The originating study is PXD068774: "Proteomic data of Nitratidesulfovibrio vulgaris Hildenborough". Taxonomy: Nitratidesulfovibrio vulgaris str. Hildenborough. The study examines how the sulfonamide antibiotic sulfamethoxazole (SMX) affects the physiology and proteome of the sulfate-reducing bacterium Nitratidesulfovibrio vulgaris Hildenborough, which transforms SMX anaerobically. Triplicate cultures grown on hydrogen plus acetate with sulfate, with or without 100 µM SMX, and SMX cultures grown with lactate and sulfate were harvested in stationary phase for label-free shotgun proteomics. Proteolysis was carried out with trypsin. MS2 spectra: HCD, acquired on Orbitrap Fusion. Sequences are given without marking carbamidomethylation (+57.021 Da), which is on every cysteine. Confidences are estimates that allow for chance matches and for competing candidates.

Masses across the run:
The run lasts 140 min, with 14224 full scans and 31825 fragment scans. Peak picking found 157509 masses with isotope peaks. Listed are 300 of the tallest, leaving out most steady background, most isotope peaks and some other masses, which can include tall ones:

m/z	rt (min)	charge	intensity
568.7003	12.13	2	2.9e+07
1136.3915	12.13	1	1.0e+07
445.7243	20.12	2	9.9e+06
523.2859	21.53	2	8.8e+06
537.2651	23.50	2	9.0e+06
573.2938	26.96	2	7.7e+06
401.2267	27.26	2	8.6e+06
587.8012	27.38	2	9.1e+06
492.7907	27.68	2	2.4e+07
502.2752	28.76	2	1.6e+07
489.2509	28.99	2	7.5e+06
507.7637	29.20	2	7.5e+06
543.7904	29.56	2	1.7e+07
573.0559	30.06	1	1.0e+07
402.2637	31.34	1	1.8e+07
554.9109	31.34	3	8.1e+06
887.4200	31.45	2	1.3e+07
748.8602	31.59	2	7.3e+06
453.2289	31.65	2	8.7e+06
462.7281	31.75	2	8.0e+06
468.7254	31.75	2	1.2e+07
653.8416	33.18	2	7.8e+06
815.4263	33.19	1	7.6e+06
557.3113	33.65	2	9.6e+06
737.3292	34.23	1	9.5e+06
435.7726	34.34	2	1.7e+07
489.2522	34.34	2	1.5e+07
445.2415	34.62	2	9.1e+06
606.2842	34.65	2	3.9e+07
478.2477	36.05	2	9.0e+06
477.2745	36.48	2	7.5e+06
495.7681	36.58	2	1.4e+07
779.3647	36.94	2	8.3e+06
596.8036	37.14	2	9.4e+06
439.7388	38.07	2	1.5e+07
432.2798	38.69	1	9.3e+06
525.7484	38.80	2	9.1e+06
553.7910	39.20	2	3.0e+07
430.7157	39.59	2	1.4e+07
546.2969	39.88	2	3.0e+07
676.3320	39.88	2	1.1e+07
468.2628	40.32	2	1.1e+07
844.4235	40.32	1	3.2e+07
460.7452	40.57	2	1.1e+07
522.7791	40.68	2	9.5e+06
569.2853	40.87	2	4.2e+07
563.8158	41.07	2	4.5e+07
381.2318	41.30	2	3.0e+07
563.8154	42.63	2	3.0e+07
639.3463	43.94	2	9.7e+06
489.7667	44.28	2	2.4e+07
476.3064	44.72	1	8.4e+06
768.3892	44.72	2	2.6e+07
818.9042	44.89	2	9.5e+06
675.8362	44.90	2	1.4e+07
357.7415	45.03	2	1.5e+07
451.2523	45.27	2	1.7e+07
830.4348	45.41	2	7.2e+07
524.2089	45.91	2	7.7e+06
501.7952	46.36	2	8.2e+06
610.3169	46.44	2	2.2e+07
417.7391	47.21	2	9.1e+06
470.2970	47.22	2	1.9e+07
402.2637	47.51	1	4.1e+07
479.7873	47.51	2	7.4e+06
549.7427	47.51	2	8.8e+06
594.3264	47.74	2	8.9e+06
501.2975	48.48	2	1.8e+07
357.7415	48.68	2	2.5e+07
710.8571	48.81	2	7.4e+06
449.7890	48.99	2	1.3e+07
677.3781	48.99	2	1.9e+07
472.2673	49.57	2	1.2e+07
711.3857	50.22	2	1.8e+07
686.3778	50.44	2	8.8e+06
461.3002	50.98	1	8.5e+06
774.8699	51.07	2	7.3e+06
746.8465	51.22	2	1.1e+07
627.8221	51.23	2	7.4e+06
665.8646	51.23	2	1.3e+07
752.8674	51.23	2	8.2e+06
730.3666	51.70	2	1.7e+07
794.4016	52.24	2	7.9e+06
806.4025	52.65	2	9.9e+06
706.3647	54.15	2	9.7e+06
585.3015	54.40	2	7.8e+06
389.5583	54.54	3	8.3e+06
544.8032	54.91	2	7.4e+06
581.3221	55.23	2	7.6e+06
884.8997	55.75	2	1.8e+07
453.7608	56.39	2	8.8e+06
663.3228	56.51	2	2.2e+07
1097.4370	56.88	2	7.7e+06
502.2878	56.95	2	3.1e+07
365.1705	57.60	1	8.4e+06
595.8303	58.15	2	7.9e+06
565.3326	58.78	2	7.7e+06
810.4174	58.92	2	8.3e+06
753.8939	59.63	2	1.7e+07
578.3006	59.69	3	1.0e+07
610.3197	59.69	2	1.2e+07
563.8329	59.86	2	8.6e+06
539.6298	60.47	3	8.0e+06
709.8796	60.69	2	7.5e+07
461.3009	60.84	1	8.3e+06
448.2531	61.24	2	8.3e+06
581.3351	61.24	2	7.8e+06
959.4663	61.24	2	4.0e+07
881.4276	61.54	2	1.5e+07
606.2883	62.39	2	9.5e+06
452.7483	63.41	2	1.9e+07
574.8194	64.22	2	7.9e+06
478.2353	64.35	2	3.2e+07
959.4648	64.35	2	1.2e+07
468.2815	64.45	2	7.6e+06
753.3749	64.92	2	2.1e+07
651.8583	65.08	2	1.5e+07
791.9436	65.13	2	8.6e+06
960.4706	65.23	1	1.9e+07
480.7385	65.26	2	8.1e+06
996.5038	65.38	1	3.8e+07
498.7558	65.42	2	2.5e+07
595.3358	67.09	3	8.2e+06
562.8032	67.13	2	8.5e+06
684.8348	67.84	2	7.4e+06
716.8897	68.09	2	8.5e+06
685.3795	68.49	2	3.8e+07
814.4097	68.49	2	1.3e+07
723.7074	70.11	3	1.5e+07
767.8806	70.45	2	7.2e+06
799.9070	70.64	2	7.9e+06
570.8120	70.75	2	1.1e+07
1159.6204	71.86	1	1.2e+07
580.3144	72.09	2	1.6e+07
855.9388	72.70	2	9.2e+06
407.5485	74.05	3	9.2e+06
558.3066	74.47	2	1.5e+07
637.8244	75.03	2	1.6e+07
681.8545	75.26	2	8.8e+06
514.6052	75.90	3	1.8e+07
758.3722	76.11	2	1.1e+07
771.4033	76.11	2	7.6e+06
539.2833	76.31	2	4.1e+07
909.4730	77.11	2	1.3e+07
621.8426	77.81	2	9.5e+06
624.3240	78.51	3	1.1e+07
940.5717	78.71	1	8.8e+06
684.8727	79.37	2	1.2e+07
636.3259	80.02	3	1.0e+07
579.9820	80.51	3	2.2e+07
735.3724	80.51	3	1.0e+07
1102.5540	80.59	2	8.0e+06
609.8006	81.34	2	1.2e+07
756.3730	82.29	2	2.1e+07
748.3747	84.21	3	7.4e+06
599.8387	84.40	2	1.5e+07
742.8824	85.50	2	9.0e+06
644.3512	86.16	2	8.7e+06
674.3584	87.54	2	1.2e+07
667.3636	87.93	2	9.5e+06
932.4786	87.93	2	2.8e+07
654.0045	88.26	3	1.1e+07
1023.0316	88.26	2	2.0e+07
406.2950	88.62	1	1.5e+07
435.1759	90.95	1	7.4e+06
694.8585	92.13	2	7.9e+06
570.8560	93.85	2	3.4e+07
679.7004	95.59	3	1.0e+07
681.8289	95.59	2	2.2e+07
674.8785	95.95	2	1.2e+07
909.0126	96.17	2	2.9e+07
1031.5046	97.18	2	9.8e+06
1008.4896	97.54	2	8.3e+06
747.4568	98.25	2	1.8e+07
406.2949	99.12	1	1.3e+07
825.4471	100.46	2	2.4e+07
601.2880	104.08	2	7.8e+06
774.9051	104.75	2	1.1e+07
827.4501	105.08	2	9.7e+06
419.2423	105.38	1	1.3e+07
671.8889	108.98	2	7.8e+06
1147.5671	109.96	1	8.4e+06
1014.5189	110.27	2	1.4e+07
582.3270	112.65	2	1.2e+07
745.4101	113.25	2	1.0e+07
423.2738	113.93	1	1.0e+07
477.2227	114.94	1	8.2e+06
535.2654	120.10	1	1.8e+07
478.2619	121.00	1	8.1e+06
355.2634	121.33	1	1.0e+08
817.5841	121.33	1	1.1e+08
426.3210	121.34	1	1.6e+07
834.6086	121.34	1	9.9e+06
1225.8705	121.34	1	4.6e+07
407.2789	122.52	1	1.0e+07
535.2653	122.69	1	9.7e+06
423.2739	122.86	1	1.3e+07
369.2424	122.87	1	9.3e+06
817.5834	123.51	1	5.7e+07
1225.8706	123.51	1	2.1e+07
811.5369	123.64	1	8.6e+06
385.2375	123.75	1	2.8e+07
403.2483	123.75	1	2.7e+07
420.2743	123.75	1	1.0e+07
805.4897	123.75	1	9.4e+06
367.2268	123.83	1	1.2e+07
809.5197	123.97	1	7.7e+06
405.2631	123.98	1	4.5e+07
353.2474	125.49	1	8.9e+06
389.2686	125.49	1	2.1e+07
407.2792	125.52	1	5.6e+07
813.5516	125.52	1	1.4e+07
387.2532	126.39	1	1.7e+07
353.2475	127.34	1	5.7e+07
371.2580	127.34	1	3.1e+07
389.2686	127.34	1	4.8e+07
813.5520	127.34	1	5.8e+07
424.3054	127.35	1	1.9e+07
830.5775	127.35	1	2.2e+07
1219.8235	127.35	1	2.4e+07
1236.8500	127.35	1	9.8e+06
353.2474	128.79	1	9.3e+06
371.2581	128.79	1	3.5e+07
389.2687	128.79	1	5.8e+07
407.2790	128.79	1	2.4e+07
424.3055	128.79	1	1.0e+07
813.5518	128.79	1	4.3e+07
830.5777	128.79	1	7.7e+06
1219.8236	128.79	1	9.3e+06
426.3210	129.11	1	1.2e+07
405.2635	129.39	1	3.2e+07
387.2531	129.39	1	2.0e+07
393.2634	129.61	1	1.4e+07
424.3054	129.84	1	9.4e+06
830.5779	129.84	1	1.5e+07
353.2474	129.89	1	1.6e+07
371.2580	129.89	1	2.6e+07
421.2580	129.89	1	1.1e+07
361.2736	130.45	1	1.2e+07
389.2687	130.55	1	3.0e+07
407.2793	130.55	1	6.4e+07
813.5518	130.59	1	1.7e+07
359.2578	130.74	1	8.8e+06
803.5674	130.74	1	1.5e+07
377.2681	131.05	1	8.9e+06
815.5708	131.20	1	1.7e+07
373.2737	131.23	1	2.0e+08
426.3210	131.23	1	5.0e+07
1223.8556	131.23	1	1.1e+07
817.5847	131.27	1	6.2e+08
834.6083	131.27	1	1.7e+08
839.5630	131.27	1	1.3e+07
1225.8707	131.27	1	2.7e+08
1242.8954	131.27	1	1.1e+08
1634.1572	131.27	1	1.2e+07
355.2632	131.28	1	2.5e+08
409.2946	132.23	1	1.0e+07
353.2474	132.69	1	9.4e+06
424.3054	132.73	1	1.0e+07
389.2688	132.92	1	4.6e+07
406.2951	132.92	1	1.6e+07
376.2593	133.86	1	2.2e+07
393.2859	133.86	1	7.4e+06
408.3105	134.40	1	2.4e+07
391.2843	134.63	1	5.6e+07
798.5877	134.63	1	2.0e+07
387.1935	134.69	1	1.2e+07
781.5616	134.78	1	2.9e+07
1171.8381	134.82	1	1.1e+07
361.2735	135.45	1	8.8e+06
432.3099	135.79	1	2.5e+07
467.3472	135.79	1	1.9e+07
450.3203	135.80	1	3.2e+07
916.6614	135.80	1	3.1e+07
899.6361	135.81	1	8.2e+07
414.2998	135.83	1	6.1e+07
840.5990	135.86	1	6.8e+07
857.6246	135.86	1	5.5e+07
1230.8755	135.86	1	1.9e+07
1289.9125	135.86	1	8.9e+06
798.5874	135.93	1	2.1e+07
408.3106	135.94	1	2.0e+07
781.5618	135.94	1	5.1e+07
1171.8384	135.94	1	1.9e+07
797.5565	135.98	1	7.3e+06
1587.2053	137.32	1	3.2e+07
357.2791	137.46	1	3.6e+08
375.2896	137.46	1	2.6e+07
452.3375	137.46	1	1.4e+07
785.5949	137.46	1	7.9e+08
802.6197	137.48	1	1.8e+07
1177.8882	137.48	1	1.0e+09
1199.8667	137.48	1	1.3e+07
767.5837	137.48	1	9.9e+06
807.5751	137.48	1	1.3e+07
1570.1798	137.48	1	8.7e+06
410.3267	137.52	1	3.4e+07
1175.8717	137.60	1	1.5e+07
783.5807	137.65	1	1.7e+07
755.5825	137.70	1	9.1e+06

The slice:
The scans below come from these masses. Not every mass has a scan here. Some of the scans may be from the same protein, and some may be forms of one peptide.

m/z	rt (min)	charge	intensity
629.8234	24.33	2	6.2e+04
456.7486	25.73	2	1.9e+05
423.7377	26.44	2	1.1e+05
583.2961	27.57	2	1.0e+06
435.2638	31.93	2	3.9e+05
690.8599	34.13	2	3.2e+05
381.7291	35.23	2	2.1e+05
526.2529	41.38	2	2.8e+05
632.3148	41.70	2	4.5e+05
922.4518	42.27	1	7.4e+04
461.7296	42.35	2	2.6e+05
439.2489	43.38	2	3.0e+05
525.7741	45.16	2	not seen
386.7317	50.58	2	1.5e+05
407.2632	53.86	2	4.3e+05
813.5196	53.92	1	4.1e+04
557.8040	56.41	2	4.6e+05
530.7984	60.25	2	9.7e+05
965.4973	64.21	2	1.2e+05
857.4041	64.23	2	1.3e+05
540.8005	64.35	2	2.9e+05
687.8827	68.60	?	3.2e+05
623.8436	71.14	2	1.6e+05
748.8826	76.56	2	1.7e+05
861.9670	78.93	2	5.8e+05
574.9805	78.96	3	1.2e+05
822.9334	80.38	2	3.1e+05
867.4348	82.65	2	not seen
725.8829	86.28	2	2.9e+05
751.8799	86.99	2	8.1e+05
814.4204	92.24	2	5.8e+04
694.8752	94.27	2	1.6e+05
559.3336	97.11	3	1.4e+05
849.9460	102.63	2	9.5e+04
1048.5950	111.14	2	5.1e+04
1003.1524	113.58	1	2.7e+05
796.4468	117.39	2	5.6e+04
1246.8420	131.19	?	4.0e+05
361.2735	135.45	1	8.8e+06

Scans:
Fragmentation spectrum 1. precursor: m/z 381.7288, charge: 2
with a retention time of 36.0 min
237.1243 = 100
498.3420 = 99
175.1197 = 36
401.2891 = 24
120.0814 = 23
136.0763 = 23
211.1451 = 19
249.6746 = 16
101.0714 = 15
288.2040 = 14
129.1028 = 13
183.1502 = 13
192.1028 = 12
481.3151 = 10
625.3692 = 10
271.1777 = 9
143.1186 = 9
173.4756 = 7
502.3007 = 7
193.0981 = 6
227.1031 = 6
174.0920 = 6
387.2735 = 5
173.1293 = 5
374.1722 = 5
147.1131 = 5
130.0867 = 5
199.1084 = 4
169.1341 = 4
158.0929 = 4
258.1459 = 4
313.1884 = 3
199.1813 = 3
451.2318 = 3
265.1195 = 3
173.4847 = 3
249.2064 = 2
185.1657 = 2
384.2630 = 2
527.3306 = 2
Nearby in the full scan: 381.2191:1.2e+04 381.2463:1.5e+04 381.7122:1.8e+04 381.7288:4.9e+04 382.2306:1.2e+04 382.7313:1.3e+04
Matched peaks:
147.1131 → y1
129.1028 → y1-H2O
130.0867 → y1-NH3
258.1459 → y2-NH3
101.0714 → immonium Q
120.0814 → immonium F
Likeliest peptide: IAVFGQK [less likely, 30%]
From: Pantothenate synthetase (panC, Q729A4), if the peptide is right

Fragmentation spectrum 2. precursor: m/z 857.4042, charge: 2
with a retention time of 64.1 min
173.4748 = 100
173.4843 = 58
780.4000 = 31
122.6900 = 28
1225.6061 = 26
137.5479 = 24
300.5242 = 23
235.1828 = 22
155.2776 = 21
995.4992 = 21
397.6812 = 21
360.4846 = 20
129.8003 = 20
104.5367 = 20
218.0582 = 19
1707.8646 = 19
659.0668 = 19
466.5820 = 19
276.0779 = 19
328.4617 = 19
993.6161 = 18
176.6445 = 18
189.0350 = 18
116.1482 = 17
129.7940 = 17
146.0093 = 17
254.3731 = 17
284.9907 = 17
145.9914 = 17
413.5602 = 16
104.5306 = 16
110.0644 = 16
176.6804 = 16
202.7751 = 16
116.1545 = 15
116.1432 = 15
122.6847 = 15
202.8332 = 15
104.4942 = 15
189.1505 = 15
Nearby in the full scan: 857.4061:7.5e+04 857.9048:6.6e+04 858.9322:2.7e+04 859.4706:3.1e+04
Matched peaks:
780.4000 → y6
995.4992 → y8
1225.6061 → y10
Likeliest peptide: AGCTVVMTNPLYMEK [about even, 60%]
From: Long-chain-fatty-acid--CoA ligase (fadD, Q72C31), if the peptide is right

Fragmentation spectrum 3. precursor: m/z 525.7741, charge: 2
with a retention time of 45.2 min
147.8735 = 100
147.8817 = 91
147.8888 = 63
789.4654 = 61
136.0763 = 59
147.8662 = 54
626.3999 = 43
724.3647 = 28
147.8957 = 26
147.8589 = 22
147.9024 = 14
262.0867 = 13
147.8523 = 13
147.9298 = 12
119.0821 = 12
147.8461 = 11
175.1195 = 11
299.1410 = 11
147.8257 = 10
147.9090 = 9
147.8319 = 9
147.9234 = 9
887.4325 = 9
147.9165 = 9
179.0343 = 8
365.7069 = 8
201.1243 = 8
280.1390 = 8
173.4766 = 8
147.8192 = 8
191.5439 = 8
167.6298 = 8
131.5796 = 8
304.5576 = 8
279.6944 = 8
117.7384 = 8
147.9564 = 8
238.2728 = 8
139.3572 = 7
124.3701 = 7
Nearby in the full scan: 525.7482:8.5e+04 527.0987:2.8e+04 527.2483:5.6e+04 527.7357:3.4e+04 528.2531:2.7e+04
Matched peaks:
175.1195 → y1
626.3999 → y6
789.4654 → y7
262.0867 → b2
136.0763 → immonium Y
Likeliest peptide: TCYGIIPAR [highly likely, 90%]
From: 3-deoxy-manno-octulosonate cytidylyltransferase (kdsB, Q726J3)

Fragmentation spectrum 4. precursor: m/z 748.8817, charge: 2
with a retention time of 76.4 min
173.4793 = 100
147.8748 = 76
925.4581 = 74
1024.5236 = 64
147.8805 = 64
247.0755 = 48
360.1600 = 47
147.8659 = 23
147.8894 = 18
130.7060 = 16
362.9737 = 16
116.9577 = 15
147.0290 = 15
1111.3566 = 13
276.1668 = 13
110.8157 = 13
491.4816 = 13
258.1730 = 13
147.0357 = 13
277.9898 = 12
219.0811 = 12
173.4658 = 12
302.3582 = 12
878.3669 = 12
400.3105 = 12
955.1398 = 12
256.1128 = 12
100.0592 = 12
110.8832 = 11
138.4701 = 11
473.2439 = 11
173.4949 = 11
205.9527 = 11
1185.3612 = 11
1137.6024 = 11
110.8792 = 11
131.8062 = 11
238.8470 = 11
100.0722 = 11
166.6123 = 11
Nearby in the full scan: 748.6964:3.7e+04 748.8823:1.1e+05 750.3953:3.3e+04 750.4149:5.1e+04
Matched peaks:
925.4581 → y8
1024.5236 → y9
1137.6024 → y10
247.0755 → b2
360.1600 → b3
473.2439 → b4
219.0811 → a2
Likeliest peptide: DMIIVGGYNVYPR [highly likely, 90%]
From: Long-chain-fatty-acid--CoA ligase (fadD, Q72C31)

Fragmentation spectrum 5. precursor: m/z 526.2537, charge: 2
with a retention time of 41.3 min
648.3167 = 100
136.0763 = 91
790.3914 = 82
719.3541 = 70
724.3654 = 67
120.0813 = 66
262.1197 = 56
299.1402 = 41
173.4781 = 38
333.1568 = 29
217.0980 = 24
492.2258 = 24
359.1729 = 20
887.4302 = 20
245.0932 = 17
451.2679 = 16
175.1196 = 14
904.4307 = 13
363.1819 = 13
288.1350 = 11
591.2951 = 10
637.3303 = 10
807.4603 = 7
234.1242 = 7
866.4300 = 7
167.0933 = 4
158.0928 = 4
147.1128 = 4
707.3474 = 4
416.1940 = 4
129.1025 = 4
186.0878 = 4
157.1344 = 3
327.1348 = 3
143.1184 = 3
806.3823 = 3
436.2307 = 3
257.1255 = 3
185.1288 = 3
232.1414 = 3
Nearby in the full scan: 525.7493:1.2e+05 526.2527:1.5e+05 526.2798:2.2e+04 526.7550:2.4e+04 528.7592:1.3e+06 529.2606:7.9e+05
Matched peaks:
175.1196 → y1
232.1414 → y2
363.1819 → y3
492.2258 → y4
591.2951 → y5
648.3167 → y6
719.3541 → y7
790.3914 → y8
904.4307 → y9
262.1197 → b2
333.1568 → b3
158.0928 → y1-NH3
245.0932 → b2-NH3
234.1242 → a2
186.0878 → int(NA)
257.1255 → int(NAA)
120.0813 → immonium F
Likeliest peptide: FNAAGVEMGR [almost certain, 99%]
From: VacJ lipoprotein, putative (DVU_1242, Q72CP1)
Probably mixed in: YYSADYLR, 2+, precursor 525.75. Ions: b2 327.1348, y3 451.2679, y5 637.3303, y6 724.3654, y7 887.4302

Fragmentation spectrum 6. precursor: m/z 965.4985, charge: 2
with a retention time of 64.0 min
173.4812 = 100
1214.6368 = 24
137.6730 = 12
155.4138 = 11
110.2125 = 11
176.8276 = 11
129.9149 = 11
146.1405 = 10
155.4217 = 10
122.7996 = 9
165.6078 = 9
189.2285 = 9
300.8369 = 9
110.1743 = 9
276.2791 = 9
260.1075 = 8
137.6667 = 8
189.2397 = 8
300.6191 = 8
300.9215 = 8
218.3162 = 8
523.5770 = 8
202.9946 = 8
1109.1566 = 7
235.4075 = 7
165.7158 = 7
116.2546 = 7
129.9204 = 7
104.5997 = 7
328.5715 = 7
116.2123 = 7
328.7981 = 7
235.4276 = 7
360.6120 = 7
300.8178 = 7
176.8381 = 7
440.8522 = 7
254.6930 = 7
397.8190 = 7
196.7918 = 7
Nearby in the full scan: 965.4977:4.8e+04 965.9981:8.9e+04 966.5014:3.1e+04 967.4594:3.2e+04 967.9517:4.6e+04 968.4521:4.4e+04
Matched peaks:
1214.6368 → y10
260.1075 → b2
Likeliest peptide: MQIITEPQTIQQACLR [about even, 60%]
From: Pantothenate synthetase (panC, Q729A4), if the peptide is right

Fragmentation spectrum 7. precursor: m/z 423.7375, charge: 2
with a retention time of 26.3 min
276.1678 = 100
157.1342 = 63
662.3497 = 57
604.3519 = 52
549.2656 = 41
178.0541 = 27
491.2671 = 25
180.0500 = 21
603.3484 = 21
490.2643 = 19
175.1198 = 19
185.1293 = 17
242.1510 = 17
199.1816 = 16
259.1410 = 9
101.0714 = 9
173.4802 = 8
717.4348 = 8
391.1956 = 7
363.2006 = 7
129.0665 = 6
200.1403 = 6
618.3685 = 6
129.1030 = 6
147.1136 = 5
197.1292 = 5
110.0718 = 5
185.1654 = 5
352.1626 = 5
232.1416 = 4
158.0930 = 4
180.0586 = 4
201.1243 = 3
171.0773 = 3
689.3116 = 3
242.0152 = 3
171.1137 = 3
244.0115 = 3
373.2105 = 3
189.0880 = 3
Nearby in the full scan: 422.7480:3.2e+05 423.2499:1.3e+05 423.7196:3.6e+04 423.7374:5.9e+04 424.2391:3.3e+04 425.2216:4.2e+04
Matched peaks:
175.1198 → y1
276.1678 → y2
363.2006 → y3
549.2656 → y5
662.3497 → y6
185.1293 → b2
158.0930 → y1-NH3
259.1410 → y2-NH3
157.1342 → a2
171.0773 → int(ST-H2O)
171.1137 → int(LG)
189.0880 → int(ST)
Likeliest peptide: AILGESTR [almost certain, 98%]
From: Long-chain-fatty-acid--CoA ligase (fadD, Q72C31)

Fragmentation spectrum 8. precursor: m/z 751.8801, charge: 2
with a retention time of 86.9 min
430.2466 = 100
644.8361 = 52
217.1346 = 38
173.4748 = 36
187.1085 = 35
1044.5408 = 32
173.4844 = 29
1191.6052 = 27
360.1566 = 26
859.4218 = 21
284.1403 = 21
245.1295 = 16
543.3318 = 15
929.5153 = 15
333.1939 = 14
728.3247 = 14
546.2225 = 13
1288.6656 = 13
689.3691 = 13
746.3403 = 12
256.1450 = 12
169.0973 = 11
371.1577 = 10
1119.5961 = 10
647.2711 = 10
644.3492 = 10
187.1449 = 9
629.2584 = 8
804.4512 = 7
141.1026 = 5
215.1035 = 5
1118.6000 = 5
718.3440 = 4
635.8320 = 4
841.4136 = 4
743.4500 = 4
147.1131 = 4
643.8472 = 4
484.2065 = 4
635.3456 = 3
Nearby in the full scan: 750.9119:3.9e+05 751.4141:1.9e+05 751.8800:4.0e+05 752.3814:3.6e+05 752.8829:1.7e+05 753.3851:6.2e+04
Matched peaks:
147.1131 → y1
333.1939 → y2
430.2466 → y3
543.3318 → y4
743.4500 → y6
929.5153 → y8
1044.5408 → y9
1191.6052 → y10
1288.6656 → y11
644.8361 → y11++
215.1035 → b2
635.8320 → y11-H2O++
187.1085 → a2
217.1346 → int(PF-CO)
245.1295 → int(PF)
256.1450 → int(PW-CO)
284.1403 → int(PW)
360.1566 → int(PFD)
546.2225 → int(PFDGE)
647.2711 → int(PFDGET)
Likeliest peptide: DVPFDGETVIPWK [almost certain, 99%]
From: Long-chain-fatty-acid--CoA ligase (fadD, Q72C31)

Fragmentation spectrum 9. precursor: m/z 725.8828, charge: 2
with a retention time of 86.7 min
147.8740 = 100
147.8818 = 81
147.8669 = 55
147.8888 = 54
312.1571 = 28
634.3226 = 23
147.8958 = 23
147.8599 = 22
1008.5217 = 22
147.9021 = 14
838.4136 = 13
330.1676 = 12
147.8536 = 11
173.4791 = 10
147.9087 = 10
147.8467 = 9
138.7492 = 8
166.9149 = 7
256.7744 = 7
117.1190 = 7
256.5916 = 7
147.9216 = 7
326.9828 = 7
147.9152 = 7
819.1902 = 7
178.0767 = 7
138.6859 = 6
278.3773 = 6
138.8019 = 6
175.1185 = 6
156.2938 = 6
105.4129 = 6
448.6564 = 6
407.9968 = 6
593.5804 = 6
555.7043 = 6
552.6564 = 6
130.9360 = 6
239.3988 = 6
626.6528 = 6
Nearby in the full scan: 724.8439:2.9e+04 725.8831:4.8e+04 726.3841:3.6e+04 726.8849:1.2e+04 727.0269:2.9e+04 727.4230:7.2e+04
Matched peaks:
634.3226 → y5
838.4136 → y7
1008.5217 → y9
330.1676 → b3
312.1571 → b3-H2O
Likeliest peptide: DTLIAVGFPENFK [highly likely, 90%]
From: Potassium uptake protein, TrkA family (DVU_1606, Q72BM9)

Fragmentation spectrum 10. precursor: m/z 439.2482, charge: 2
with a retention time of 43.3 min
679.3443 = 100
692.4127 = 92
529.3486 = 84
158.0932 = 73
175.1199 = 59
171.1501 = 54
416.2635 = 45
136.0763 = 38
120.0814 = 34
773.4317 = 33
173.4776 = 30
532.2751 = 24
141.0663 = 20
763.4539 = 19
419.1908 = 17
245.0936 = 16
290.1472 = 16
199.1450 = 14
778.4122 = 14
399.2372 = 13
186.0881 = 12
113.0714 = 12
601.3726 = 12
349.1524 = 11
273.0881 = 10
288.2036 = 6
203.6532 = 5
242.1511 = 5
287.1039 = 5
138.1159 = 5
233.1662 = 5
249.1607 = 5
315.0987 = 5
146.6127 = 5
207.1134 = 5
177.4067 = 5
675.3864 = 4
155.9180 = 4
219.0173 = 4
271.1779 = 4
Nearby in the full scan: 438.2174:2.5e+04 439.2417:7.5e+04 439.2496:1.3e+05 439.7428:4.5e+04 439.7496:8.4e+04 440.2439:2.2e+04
Matched peaks:
175.1199 → y1
288.2036 → y2
416.2635 → y3
529.3486 → y4
692.4127 → y5
763.4539 → y6
186.0881 → b2
349.1524 → b3
271.1779 → y2-NH3
399.2372 → y3-NH3
675.3864 → y5-NH3
158.0932 → a2
242.1511 → int(IQ)
136.0763 → immonium Y
Likeliest peptide: NAYIQLR [almost certain, 99%]
From: VacJ lipoprotein, putative (DVU_1242, Q72CP1)

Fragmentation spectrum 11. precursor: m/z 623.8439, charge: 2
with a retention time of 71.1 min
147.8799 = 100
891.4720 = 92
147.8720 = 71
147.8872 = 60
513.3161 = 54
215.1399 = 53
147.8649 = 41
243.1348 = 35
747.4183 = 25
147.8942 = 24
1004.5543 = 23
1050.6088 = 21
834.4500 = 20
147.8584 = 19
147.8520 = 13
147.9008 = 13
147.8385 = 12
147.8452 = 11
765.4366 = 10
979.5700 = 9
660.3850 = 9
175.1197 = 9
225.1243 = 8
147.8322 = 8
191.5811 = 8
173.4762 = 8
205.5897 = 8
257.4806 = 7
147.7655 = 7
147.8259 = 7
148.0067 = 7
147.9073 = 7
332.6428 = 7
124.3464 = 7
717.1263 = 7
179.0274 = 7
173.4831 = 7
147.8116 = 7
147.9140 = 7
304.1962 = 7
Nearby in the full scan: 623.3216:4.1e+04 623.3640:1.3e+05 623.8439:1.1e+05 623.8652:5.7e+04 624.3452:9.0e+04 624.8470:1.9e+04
Matched peaks:
175.1197 → y1
513.3161 → y5
660.3850 → y6
747.4183 → y7
834.4500 → y8
891.4720 → y9
1004.5543 → y10
243.1348 → b2
225.1243 → b2-H2O
215.1399 → a2
Likeliest peptide: ELIGSSFPALGR [almost certain, 99%]
From: Chromosomal replication initiator protein DnaA (dnaA-1, Q72G59)

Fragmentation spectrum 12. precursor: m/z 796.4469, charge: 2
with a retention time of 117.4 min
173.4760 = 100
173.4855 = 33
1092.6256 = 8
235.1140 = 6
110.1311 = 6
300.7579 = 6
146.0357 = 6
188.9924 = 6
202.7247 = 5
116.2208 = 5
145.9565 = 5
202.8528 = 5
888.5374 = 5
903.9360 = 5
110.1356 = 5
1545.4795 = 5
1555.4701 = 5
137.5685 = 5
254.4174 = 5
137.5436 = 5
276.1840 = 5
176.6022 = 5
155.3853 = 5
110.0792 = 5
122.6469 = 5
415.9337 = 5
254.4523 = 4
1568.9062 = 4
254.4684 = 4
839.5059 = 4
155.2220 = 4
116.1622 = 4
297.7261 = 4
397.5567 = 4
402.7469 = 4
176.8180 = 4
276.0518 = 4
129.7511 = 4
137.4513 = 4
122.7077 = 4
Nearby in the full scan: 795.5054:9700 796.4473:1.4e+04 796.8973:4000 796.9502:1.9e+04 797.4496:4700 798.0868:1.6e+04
Matched peaks:
888.5374 → y7
1092.6256 → y9
Likeliest peptide: ISDALGFPLNLLYR [about even, 60%]
From: Long-chain-fatty-acid--CoA ligase (fadD, Q72C31), if the peptide is right

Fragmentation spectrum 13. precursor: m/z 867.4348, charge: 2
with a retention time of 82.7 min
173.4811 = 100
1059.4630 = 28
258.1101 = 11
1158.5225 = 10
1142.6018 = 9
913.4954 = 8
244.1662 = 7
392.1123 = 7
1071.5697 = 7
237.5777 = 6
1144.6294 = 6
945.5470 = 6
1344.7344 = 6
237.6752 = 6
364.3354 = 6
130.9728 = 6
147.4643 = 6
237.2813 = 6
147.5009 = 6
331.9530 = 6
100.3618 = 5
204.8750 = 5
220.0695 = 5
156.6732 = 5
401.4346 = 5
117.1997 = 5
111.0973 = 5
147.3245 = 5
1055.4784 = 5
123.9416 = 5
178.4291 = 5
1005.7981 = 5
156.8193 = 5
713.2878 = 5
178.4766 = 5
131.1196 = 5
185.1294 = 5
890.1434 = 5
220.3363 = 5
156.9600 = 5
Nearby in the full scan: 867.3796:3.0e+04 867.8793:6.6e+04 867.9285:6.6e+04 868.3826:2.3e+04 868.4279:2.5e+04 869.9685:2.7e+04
Matched peaks:
244.1662 → y2
945.5470 → y9
1144.6294 → y11
1344.7344 → y13
258.1101 → b3
1059.4630 → b11
1158.5225 → b12
Likeliest peptide: DAAMAEAQGVDVLFAPK at M+1 [more likely than not, 75%]
From: Pantothenate synthetase (panC, Q729A4), if the peptide is right

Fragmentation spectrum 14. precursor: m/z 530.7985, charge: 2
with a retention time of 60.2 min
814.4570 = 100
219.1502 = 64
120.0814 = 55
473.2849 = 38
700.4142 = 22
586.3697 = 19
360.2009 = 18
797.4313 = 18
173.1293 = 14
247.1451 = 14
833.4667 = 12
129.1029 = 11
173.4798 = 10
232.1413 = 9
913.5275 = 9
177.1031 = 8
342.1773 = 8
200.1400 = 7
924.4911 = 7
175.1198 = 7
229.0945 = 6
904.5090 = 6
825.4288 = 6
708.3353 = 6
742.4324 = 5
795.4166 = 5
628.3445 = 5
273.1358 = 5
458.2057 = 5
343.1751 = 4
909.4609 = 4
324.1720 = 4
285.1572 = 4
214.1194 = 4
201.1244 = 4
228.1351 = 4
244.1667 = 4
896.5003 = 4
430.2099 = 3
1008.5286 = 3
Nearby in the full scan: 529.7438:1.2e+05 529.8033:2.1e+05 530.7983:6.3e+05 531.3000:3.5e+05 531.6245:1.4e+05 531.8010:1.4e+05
Matched peaks:
175.1198 → y1
232.1413 → y2
360.2009 → y3
473.2849 → y4
586.3697 → y5
700.4142 → y6
814.4570 → y7
913.5275 → y8
247.1451 → b2
797.4313 → y7-NH3
896.5003 → y8-NH3
343.1751 → b3-H2O
458.2057 → b4-NH3
219.1502 → a2
200.1400 → int(NL-CO)
214.1194 → int(VN)
228.1351 → int(NL)
229.0945 → int(NN)
342.1773 → int(NNL)
120.0814 → immonium F
Likeliest peptide: FVNNLLQGR [almost certain, 99%]
From: VacJ lipoprotein, putative (DVU_1242, Q72CP1)

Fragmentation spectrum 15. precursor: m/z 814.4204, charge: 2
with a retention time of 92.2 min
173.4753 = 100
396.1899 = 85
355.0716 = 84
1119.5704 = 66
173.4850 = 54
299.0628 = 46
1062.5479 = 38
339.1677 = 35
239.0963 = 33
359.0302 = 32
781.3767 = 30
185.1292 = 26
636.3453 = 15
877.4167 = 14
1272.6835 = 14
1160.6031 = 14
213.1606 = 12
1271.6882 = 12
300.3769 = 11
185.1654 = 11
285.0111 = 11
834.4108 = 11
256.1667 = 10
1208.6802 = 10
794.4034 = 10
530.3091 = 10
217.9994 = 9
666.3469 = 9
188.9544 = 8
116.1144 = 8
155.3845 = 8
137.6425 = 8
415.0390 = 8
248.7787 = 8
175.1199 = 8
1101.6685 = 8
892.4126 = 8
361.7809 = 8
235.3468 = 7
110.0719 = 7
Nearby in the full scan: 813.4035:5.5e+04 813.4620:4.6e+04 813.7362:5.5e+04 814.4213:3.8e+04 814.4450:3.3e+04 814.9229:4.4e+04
Matched peaks:
666.3469 → y6
781.3767 → y7
1062.5479 → y10
1119.5704 → y11
339.1677 → b3
396.1899 → b4
Likeliest peptide: (-17.03)-QLNGLGPAIDGYEGLK [highly likely, 90%]
From: VacJ lipoprotein, putative (DVU_1242, Q72CP1)

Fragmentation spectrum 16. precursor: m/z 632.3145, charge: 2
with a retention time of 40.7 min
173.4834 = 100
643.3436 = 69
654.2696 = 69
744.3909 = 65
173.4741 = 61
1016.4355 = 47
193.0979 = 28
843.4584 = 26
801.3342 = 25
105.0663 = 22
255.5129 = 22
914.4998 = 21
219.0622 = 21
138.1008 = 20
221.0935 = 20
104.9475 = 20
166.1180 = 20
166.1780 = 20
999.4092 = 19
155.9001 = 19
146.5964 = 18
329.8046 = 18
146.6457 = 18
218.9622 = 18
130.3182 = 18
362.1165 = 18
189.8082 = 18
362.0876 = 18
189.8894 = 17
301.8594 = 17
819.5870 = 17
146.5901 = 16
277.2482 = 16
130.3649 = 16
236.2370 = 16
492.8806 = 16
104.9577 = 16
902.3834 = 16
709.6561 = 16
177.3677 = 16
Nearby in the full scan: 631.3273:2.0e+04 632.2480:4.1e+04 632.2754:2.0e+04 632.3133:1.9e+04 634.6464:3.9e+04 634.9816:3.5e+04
Matched peaks:
643.3436 → y5
744.3909 → y6
843.4584 → y7
914.4998 → y8
221.0935 → b2
193.0979 → a2
Likeliest peptide: GYEAVTPEELR [almost certain, 99%]
From: VacJ lipoprotein, putative (DVU_1242, Q72CP1)
Probably mixed in: SCNTFFCDGR, 2+, precursor 632.25. Ions: b3 362.1165, y5 654.2696, y6 801.3342, y7 902.3834, y8 1016.4355

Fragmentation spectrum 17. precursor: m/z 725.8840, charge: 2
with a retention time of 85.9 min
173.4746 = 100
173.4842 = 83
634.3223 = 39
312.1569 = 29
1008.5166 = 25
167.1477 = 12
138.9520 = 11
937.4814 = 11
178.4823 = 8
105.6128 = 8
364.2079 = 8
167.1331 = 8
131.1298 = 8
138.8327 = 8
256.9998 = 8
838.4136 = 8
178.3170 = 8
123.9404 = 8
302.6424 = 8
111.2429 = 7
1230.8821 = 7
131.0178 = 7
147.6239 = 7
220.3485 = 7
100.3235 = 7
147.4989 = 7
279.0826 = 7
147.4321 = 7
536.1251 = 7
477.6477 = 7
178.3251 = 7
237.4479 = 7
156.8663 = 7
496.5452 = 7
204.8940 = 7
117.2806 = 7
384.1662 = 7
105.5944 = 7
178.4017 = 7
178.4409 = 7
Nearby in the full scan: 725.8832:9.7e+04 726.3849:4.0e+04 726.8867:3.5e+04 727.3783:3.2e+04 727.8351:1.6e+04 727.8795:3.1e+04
The same precursor as scan 9. The peaks in common include scan 9's y5, y7 and y9.
Matched peaks:
634.3223 → y5
838.4136 → y7
937.4814 → y8
1008.5166 → y9
312.1569 → b3-H2O
Likeliest peptide: DTLIAVGFPENFK [highly likely, 90%]
From: Potassium uptake protein, TrkA family (DVU_1606, Q72BM9)

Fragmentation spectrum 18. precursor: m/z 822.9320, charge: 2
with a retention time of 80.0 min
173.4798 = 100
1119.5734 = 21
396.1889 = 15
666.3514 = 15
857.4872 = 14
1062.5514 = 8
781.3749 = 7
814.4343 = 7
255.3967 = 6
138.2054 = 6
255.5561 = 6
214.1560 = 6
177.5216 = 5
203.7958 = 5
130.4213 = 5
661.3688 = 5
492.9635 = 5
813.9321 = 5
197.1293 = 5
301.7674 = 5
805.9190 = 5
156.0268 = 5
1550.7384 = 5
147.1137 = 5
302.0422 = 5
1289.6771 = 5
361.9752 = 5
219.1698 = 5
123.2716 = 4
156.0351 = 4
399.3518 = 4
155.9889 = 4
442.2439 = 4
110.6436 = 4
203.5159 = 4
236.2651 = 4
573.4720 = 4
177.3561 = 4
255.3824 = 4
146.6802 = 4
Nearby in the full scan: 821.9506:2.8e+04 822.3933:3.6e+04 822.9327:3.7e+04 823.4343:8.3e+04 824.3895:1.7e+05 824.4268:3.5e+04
Against scan 15, the neutral mass is about 17.02 Da heavier. The peaks in common include scan 15's y6, y7, y10 and y11.
Matched peaks:
147.1137 → y1
666.3514 → y6
781.3749 → y7
1062.5514 → y10
1119.5734 → y11
1289.6771 → y13
396.1889 → b4-NH3
214.1560 → a2
813.9321 → p-H2O++
814.4343 → p-H2O++ 13C
Likeliest peptide: QLNGLGPAIDGYEGLK [highly likely, 90%]
From: VacJ lipoprotein, putative (DVU_1242, Q72CP1)

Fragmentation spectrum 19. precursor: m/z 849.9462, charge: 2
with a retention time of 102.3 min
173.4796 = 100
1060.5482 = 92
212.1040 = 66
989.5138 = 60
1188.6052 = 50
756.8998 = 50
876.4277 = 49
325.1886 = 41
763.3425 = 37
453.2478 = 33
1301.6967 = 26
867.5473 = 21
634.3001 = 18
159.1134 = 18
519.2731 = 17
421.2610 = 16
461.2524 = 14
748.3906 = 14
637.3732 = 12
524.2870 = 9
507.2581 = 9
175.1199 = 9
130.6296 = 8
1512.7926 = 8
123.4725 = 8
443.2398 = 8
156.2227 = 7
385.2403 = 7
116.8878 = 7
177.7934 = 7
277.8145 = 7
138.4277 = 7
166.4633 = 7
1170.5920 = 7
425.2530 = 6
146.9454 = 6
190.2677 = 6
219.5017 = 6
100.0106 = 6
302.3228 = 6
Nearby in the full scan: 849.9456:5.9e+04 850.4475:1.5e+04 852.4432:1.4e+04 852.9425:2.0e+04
Matched peaks:
175.1199 → y1
519.2731 → y4
634.3001 → y5
763.3425 → y6
876.4277 → y7
989.5138 → y8
1060.5482 → y9
1188.6052 → y10
1301.6967 → y11
1512.7926 → y13
756.8998 → y13++
1170.5920 → y10-H2O
748.3906 → y13-NH3++
159.1134 → a2
212.1040 → int(PN)
325.1886 → int(PNL)
453.2478 → int(PNLQ)
524.2870 → int(PNLQA)
637.3732 → int(PNLQAL)
Likeliest peptide: SVPNLQALLEDCLAR [almost certain, 99%]
From: Radical SAM domain protein (DVU_1432, Q72C52)

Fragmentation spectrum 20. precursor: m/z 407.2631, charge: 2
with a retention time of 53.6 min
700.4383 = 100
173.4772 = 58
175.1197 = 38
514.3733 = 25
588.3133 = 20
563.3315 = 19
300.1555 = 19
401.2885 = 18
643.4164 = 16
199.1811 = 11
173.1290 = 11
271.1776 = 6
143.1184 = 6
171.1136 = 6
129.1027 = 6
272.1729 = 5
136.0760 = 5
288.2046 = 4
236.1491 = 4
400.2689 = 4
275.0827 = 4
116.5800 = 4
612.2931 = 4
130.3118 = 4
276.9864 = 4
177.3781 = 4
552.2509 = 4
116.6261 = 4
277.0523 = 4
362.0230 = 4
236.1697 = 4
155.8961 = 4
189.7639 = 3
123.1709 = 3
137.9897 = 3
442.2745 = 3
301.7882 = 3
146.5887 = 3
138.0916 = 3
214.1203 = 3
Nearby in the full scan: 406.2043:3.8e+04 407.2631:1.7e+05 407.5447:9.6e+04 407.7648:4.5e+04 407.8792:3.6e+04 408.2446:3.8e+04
Matched peaks:
175.1197 → y1
288.2046 → y2
401.2885 → y3
514.3733 → y4
643.4164 → y5
700.4383 → y6
171.1136 → b2
300.1555 → b3
271.1776 → y2-NH3
143.1184 → a2
Likeliest peptide: IGELIIR [almost certain, 99%]
From: Long-chain-fatty-acid--CoA ligase (fadD, Q72C31)

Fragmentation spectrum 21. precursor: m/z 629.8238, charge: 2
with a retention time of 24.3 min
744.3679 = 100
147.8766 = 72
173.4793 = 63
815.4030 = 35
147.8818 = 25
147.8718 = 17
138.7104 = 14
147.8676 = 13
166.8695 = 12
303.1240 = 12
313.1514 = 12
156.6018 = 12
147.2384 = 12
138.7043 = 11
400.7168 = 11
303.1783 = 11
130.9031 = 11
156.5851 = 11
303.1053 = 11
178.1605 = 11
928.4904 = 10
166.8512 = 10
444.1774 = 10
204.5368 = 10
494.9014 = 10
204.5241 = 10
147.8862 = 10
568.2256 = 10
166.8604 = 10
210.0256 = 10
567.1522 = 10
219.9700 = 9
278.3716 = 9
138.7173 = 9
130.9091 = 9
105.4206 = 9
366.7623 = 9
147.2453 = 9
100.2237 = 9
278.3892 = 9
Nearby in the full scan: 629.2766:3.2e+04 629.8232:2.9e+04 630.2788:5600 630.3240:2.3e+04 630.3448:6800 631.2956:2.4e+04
Matched peaks:
303.1783 → y2
744.3679 → y7
815.4030 → y8
928.4904 → y9
313.1514 → b4-H2O
Likeliest peptide: TGATLAPEAGSQR [highly likely, 90%]
From: Radical SAM domain protein (DVU_1432, Q72C52)

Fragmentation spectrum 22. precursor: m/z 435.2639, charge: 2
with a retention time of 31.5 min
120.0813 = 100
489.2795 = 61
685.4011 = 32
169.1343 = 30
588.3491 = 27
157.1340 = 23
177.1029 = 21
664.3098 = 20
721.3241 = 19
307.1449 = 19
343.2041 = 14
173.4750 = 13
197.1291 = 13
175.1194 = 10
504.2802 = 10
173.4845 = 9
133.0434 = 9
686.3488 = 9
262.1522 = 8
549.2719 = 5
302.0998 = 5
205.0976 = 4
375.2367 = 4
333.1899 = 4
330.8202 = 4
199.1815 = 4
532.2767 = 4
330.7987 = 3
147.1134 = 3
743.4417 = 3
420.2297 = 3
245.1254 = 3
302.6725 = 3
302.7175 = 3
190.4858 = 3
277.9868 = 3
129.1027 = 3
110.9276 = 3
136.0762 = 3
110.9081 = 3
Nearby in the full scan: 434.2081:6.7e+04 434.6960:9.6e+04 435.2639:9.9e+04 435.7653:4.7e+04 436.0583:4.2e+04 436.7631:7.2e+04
Matched peaks:
175.1194 → y1
262.1522 → y2
333.1899 → y3
489.2795 → y5
588.3491 → y6
685.4011 → y7
343.2041 → y7++
245.1254 → y2-NH3
157.1340 → a2
Likeliest peptide: ALPVGVASR [almost certain, 99%]
From: Radical SAM domain protein (DVU_1432, Q72C52)

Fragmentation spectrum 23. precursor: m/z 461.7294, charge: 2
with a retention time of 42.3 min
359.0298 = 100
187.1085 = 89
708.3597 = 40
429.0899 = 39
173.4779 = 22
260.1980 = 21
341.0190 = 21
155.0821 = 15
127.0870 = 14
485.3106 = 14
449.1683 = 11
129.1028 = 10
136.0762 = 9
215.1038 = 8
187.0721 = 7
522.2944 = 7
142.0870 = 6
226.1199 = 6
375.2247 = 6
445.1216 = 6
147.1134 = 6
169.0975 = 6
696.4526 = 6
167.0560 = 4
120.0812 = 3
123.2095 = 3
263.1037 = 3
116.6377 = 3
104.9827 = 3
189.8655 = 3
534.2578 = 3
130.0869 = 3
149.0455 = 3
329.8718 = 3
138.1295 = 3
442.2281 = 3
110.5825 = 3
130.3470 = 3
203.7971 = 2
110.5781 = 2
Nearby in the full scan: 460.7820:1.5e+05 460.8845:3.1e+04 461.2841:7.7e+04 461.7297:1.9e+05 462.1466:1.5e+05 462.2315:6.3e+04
Matched peaks:
147.1134 → y1
260.1980 → y2
375.2247 → y3
522.2944 → y4
708.3597 → y6
215.1038 → b2
129.1028 → y1-H2O
130.0869 → y1-NH3
187.1085 → a2
449.1683 → int(GEFD)
120.0812 → immonium F
Likeliest peptide: DVGEFDLK [almost certain, 99%]
From: Long-chain-fatty-acid--CoA ligase (fadD, Q72C31)

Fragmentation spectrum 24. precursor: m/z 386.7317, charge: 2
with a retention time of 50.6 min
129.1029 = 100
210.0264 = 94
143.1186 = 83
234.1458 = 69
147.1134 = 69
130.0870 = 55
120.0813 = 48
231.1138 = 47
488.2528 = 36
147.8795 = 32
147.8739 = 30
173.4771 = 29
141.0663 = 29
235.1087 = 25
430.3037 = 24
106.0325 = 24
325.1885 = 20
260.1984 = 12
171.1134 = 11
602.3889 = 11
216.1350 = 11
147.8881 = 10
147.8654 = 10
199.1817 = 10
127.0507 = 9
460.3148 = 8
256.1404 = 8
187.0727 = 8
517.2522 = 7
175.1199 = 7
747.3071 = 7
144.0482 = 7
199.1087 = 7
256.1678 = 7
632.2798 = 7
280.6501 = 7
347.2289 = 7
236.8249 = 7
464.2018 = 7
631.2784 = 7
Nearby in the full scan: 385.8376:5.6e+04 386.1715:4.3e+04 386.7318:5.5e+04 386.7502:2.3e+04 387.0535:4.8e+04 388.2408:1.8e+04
Matched peaks: no ion series assigned
Likeliest peptide: no reliable match

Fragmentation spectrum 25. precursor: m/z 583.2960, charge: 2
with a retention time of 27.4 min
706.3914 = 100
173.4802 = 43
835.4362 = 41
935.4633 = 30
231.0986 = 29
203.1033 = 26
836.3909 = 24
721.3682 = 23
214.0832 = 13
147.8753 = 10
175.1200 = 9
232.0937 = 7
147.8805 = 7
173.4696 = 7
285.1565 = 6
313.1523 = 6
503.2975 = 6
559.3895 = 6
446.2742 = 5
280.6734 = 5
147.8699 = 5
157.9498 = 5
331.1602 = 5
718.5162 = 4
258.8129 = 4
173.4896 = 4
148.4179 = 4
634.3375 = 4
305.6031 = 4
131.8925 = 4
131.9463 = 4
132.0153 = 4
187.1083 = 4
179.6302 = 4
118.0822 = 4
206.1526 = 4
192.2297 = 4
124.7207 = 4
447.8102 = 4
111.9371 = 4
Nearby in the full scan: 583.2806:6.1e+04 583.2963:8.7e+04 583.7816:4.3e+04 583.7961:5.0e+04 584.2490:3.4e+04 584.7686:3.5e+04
Matched peaks:
175.1200 → y1
446.2742 → y4
706.3914 → y6
835.4362 → y7
232.0937 → b3
331.1602 → b4
214.0832 → b3-H2O
313.1523 → b4-H2O
Likeliest peptide: SGSVEPYTAVR [almost certain, 99%]
From: VacJ lipoprotein, putative (DVU_1242, Q72CP1)

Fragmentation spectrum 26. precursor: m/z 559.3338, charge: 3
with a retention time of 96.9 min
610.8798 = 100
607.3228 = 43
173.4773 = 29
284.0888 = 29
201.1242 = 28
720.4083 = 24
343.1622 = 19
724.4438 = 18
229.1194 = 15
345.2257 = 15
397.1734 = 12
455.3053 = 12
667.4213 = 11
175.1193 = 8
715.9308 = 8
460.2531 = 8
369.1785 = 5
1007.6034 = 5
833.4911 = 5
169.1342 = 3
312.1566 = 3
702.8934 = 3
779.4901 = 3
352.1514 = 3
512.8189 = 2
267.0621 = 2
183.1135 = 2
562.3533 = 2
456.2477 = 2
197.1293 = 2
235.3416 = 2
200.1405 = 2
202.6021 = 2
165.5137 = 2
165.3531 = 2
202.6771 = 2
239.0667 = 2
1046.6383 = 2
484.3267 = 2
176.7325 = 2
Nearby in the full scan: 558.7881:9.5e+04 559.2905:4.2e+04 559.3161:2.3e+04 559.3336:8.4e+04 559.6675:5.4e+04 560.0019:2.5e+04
Matched peaks:
175.1193 → y1
484.3267 → y4
455.3053 → y8++
512.8189 → y9++
562.3533 → y10++
610.8798 → y11++
667.4213 → y12++
724.4438 → y13++
229.1194 → b2
343.1622 → b3
456.2477 → b4
779.4901 → y7-NH3
1007.6034 → y9-NH3
715.9308 → y13-NH3++
201.1242 → a2
169.1342 → int(PV-CO)
197.1293 → int(PV)
312.1566 → int(PVD)
Likeliest peptide: DLNIPVDIVGRPIVR [almost certain, 99%]
From: Pantothenate synthetase (panC, Q729A4)

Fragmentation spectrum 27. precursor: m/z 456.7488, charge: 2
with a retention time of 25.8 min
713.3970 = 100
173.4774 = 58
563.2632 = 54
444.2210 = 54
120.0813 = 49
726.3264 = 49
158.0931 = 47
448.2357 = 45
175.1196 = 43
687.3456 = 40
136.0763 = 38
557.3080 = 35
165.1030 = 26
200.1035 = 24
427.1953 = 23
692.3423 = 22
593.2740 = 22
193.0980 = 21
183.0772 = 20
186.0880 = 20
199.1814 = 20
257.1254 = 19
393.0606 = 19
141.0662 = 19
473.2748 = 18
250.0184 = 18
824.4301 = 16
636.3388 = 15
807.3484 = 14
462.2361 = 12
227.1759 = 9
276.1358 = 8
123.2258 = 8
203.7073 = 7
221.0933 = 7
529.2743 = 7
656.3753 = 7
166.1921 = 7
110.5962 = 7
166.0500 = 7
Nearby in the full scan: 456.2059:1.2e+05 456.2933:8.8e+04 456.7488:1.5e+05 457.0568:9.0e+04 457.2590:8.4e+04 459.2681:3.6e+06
Matched peaks:
175.1196 → y1
444.2210 → y4
557.3080 → y5
656.3753 → y6
713.3970 → y7
200.1035 → b2
257.1254 → b3
158.0931 → y1-NH3
427.1953 → y4-NH3
824.4301 → y8-NH3
183.0772 → b2-NH3
448.2357 → p-NH3++
186.0880 → int(QG)
Likeliest peptide: AQGVLPGDR [almost certain, 99%]
From: Long-chain-fatty-acid--CoA ligase (fadD, Q72C31)

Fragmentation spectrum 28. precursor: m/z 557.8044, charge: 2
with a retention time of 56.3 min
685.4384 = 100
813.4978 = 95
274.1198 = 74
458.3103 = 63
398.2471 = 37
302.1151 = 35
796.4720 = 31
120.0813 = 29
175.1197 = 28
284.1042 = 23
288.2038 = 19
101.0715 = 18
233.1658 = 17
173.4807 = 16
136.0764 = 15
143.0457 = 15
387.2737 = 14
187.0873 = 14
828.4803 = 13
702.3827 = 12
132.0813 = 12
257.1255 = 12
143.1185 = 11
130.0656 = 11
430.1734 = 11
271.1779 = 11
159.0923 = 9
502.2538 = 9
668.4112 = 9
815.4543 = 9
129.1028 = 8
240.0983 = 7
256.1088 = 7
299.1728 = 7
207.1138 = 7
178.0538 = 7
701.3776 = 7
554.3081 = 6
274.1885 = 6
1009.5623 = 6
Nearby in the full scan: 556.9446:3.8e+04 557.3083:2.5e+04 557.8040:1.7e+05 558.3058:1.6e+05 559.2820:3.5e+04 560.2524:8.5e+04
Matched peaks:
175.1197 → y1
288.2038 → y2
387.2737 → y3
458.3103 → y4
685.4384 → y6
813.4978 → y7
302.1151 → b2
430.1734 → b3
271.1779 → y2-NH3
668.4112 → y6-NH3
796.4720 → y7-NH3
284.1042 → b2-H2O
274.1198 → a2
257.1255 → int(QQ)
299.1728 → int(QVA)
101.0715 → immonium Q
159.0923 → immonium W
Likeliest peptide: DWQQVAVIR [almost certain, 99%]
From: Pantothenate synthetase (panC, Q729A4)

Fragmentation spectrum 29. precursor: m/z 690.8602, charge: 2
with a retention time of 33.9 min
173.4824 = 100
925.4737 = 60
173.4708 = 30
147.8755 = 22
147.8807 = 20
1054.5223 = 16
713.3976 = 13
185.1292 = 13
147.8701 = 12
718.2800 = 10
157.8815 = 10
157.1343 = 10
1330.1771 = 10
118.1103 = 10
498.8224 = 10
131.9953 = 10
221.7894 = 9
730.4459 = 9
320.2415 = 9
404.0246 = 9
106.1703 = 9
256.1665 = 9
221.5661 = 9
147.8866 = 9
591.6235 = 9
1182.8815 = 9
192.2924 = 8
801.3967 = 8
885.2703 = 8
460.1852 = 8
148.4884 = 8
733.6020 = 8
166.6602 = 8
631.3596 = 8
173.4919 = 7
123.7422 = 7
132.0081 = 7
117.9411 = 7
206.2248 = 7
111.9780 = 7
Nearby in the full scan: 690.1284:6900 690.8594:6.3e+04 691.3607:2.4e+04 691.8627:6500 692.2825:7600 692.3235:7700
Matched peaks:
713.3976 → y6
925.4737 → y8
1054.5223 → y9
185.1292 → b2
256.1665 → b3
157.1343 → a2
Likeliest peptide: ALAAEPDQPEALR [highly likely, 90%]
From: Glycosyl transferase, group 2 family protein (DVU_3013, Q726U3)

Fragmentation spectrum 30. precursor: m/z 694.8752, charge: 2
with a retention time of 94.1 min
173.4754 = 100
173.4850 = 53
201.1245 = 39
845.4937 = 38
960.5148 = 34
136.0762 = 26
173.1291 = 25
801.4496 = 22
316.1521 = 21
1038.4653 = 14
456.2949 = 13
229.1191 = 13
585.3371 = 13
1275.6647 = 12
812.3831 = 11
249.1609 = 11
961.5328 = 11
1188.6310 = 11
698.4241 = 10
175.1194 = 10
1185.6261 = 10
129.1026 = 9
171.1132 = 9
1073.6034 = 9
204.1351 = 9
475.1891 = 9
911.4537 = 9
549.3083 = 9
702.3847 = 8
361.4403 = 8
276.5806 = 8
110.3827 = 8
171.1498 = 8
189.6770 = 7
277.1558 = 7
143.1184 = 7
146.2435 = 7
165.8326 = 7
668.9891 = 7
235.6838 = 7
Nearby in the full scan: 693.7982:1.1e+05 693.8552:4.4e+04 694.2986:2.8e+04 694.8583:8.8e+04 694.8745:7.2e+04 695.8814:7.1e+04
Matched peaks:
175.1194 → y1
456.2949 → y4
585.3371 → y5
698.4241 → y6
845.4937 → y7
960.5148 → y8
1073.6034 → y9
1188.6310 → y10
1275.6647 → y11
201.1245 → b2
316.1521 → b3
173.1291 → a2
Likeliest peptide: LSDLDFLEAPLR [almost certain, 99%]
From: Chromosomal replication initiator protein DnaA (dnaA-1, Q72G59)

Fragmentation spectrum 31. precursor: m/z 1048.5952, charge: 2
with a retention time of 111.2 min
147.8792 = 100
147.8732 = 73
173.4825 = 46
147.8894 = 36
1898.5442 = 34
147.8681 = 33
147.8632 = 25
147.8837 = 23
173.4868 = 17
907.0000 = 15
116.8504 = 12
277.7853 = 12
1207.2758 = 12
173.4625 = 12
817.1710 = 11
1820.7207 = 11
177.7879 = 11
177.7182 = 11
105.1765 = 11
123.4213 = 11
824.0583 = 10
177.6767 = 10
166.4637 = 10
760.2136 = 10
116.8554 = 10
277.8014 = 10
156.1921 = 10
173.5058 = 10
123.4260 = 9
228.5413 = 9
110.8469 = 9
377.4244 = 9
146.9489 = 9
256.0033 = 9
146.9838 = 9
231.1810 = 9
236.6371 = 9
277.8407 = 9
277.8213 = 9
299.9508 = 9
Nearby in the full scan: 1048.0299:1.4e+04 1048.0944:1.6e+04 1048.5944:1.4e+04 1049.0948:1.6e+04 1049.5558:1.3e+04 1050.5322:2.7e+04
Matched peaks: no ion series assigned
Likeliest peptide: no confident match

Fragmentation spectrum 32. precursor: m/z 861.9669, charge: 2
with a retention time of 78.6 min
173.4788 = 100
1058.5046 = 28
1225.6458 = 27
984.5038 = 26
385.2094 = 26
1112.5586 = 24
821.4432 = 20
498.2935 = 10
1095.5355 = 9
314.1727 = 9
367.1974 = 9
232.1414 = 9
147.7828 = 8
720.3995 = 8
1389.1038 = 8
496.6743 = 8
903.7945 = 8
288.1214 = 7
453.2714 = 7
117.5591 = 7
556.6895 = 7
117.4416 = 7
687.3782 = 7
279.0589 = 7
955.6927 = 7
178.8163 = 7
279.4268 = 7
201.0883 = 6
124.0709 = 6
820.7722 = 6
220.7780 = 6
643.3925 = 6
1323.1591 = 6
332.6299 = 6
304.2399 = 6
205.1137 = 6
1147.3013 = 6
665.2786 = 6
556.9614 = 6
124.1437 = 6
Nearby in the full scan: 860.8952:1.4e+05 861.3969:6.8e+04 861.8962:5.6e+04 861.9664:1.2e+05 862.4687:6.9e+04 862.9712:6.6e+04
Matched peaks:
720.3995 → y8
821.4432 → y9
984.5038 → y10
1112.5586 → y11
1225.6458 → y12
201.0883 → b2
314.1727 → b3
385.2094 → b4
498.2935 → b5
1095.5355 → y11-NH3
367.1974 → b4-H2O
Likeliest peptide: EALALLQYTGGTTGISK [almost certain, 99%]
From: Long-chain-fatty-acid--CoA ligase (fadD, Q72C31)

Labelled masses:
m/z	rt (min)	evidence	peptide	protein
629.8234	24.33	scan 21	TGATLAPEAGSQR	Radical SAM domain protein (Q72C52)
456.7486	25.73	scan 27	AQGVLPGDR	fadD
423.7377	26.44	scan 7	AILGESTR	fadD
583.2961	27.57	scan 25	SGSVEPYTAVR	VacJ lipoprotein, putative (Q72CP1)
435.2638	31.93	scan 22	ALPVGVASR	Radical SAM domain protein (Q72C52)
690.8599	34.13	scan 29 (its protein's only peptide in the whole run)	ALAAEPDQPEALR	Glycosyl transferase, group 2 family protein (Q726U3) (rests on one peptide)
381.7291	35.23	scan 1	IAVFGQK (only a guess)	panC, if the peptide is right
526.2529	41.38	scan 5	FNAAGVEMGR	VacJ lipoprotein, putative (Q72CP1)
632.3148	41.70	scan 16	GYEAVTPEELR	VacJ lipoprotein, putative (Q72CP1)
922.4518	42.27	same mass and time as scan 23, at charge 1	DVGEFDLK	fadD
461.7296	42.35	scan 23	DVGEFDLK	fadD
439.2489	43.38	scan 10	NAYIQLR	VacJ lipoprotein, putative (Q72CP1)
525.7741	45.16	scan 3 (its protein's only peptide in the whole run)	TCYGIIPAR	kdsB (rests on one peptide)
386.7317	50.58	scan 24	unlabelled	-
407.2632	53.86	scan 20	IGELIIR	fadD
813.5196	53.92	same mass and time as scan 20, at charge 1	IGELIIR	fadD
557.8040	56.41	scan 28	DWQQVAVIR	panC
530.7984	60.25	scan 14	FVNNLLQGR	VacJ lipoprotein, putative (Q72CP1)
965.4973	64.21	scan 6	MQIITEPQTIQQACLR (uncertain)	panC, if the peptide is right
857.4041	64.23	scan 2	AGCTVVMTNPLYMEK (uncertain)	fadD, if the peptide is right
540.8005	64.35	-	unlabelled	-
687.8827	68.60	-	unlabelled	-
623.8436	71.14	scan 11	ELIGSSFPALGR	dnaA-1
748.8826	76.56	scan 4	DMIIVGGYNVYPR	fadD
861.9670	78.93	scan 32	EALALLQYTGGTTGISK	fadD
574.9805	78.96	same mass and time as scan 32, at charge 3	EALALLQYTGGTTGISK	fadD
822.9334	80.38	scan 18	QLNGLGPAIDGYEGLK	VacJ lipoprotein, putative (Q72CP1)
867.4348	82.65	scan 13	DAAMAEAQGVDVLFAPK at M+1 (uncertain)	panC, if the peptide is right
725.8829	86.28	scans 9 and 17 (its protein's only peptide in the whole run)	DTLIAVGFPENFK	Potassium uptake protein, TrkA family (Q72BM9) (rests on one peptide)
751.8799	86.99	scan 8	DVPFDGETVIPWK	fadD
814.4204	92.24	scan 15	(-17.03)-QLNGLGPAIDGYEGLK	VacJ lipoprotein, putative (Q72CP1)
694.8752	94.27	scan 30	LSDLDFLEAPLR	dnaA-1
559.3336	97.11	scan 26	DLNIPVDIVGRPIVR	panC
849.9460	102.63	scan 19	SVPNLQALLEDCLAR	Radical SAM domain protein (Q72C52)
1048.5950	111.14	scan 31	unlabelled	-
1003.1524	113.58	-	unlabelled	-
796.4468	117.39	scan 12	ISDALGFPLNLLYR (uncertain)	fadD, if the peptide is right
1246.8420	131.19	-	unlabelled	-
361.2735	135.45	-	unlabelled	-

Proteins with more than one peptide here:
- Scans 4, 7, 8, 20, 23, 27 and 32: 7 peptides of Long-chain-fatty-acid--CoA ligase (fadD, Q72C31). These scans cover residues 64-72, 172-184, 202-218, 236-243, 312-319, 400-406 and 452-464 of its 564 residues. Scans 2 and 12 may belong here too.
- Scans 5, 10, 14, 15, 16, 18 and 25: 6 peptides of VacJ lipoprotein, putative (DVU_1242, Q72CP1). These scans cover residues 103-113, 129-147 and 234-267 of its 273 residues.
- Scans 11 and 30: 2 peptides of Chromosomal replication initiator protein DnaA (dnaA-1, Q72G59). These scans cover residues 240-251 and 383-394 of its 437 residues.
- Scans 19, 21 and 22: 3 peptides of Radical SAM domain protein (DVU_1432, Q72C52). These scans cover residues 280-294, 355-367 and 707-715 of its 864 residues.
- Scans 26 and 28: 2 peptides of Pantothenate synthetase (panC, Q729A4). These scans cover residues 150-158 and 163-177 of its 283 residues. Scans 1, 6 and 13 may belong here too.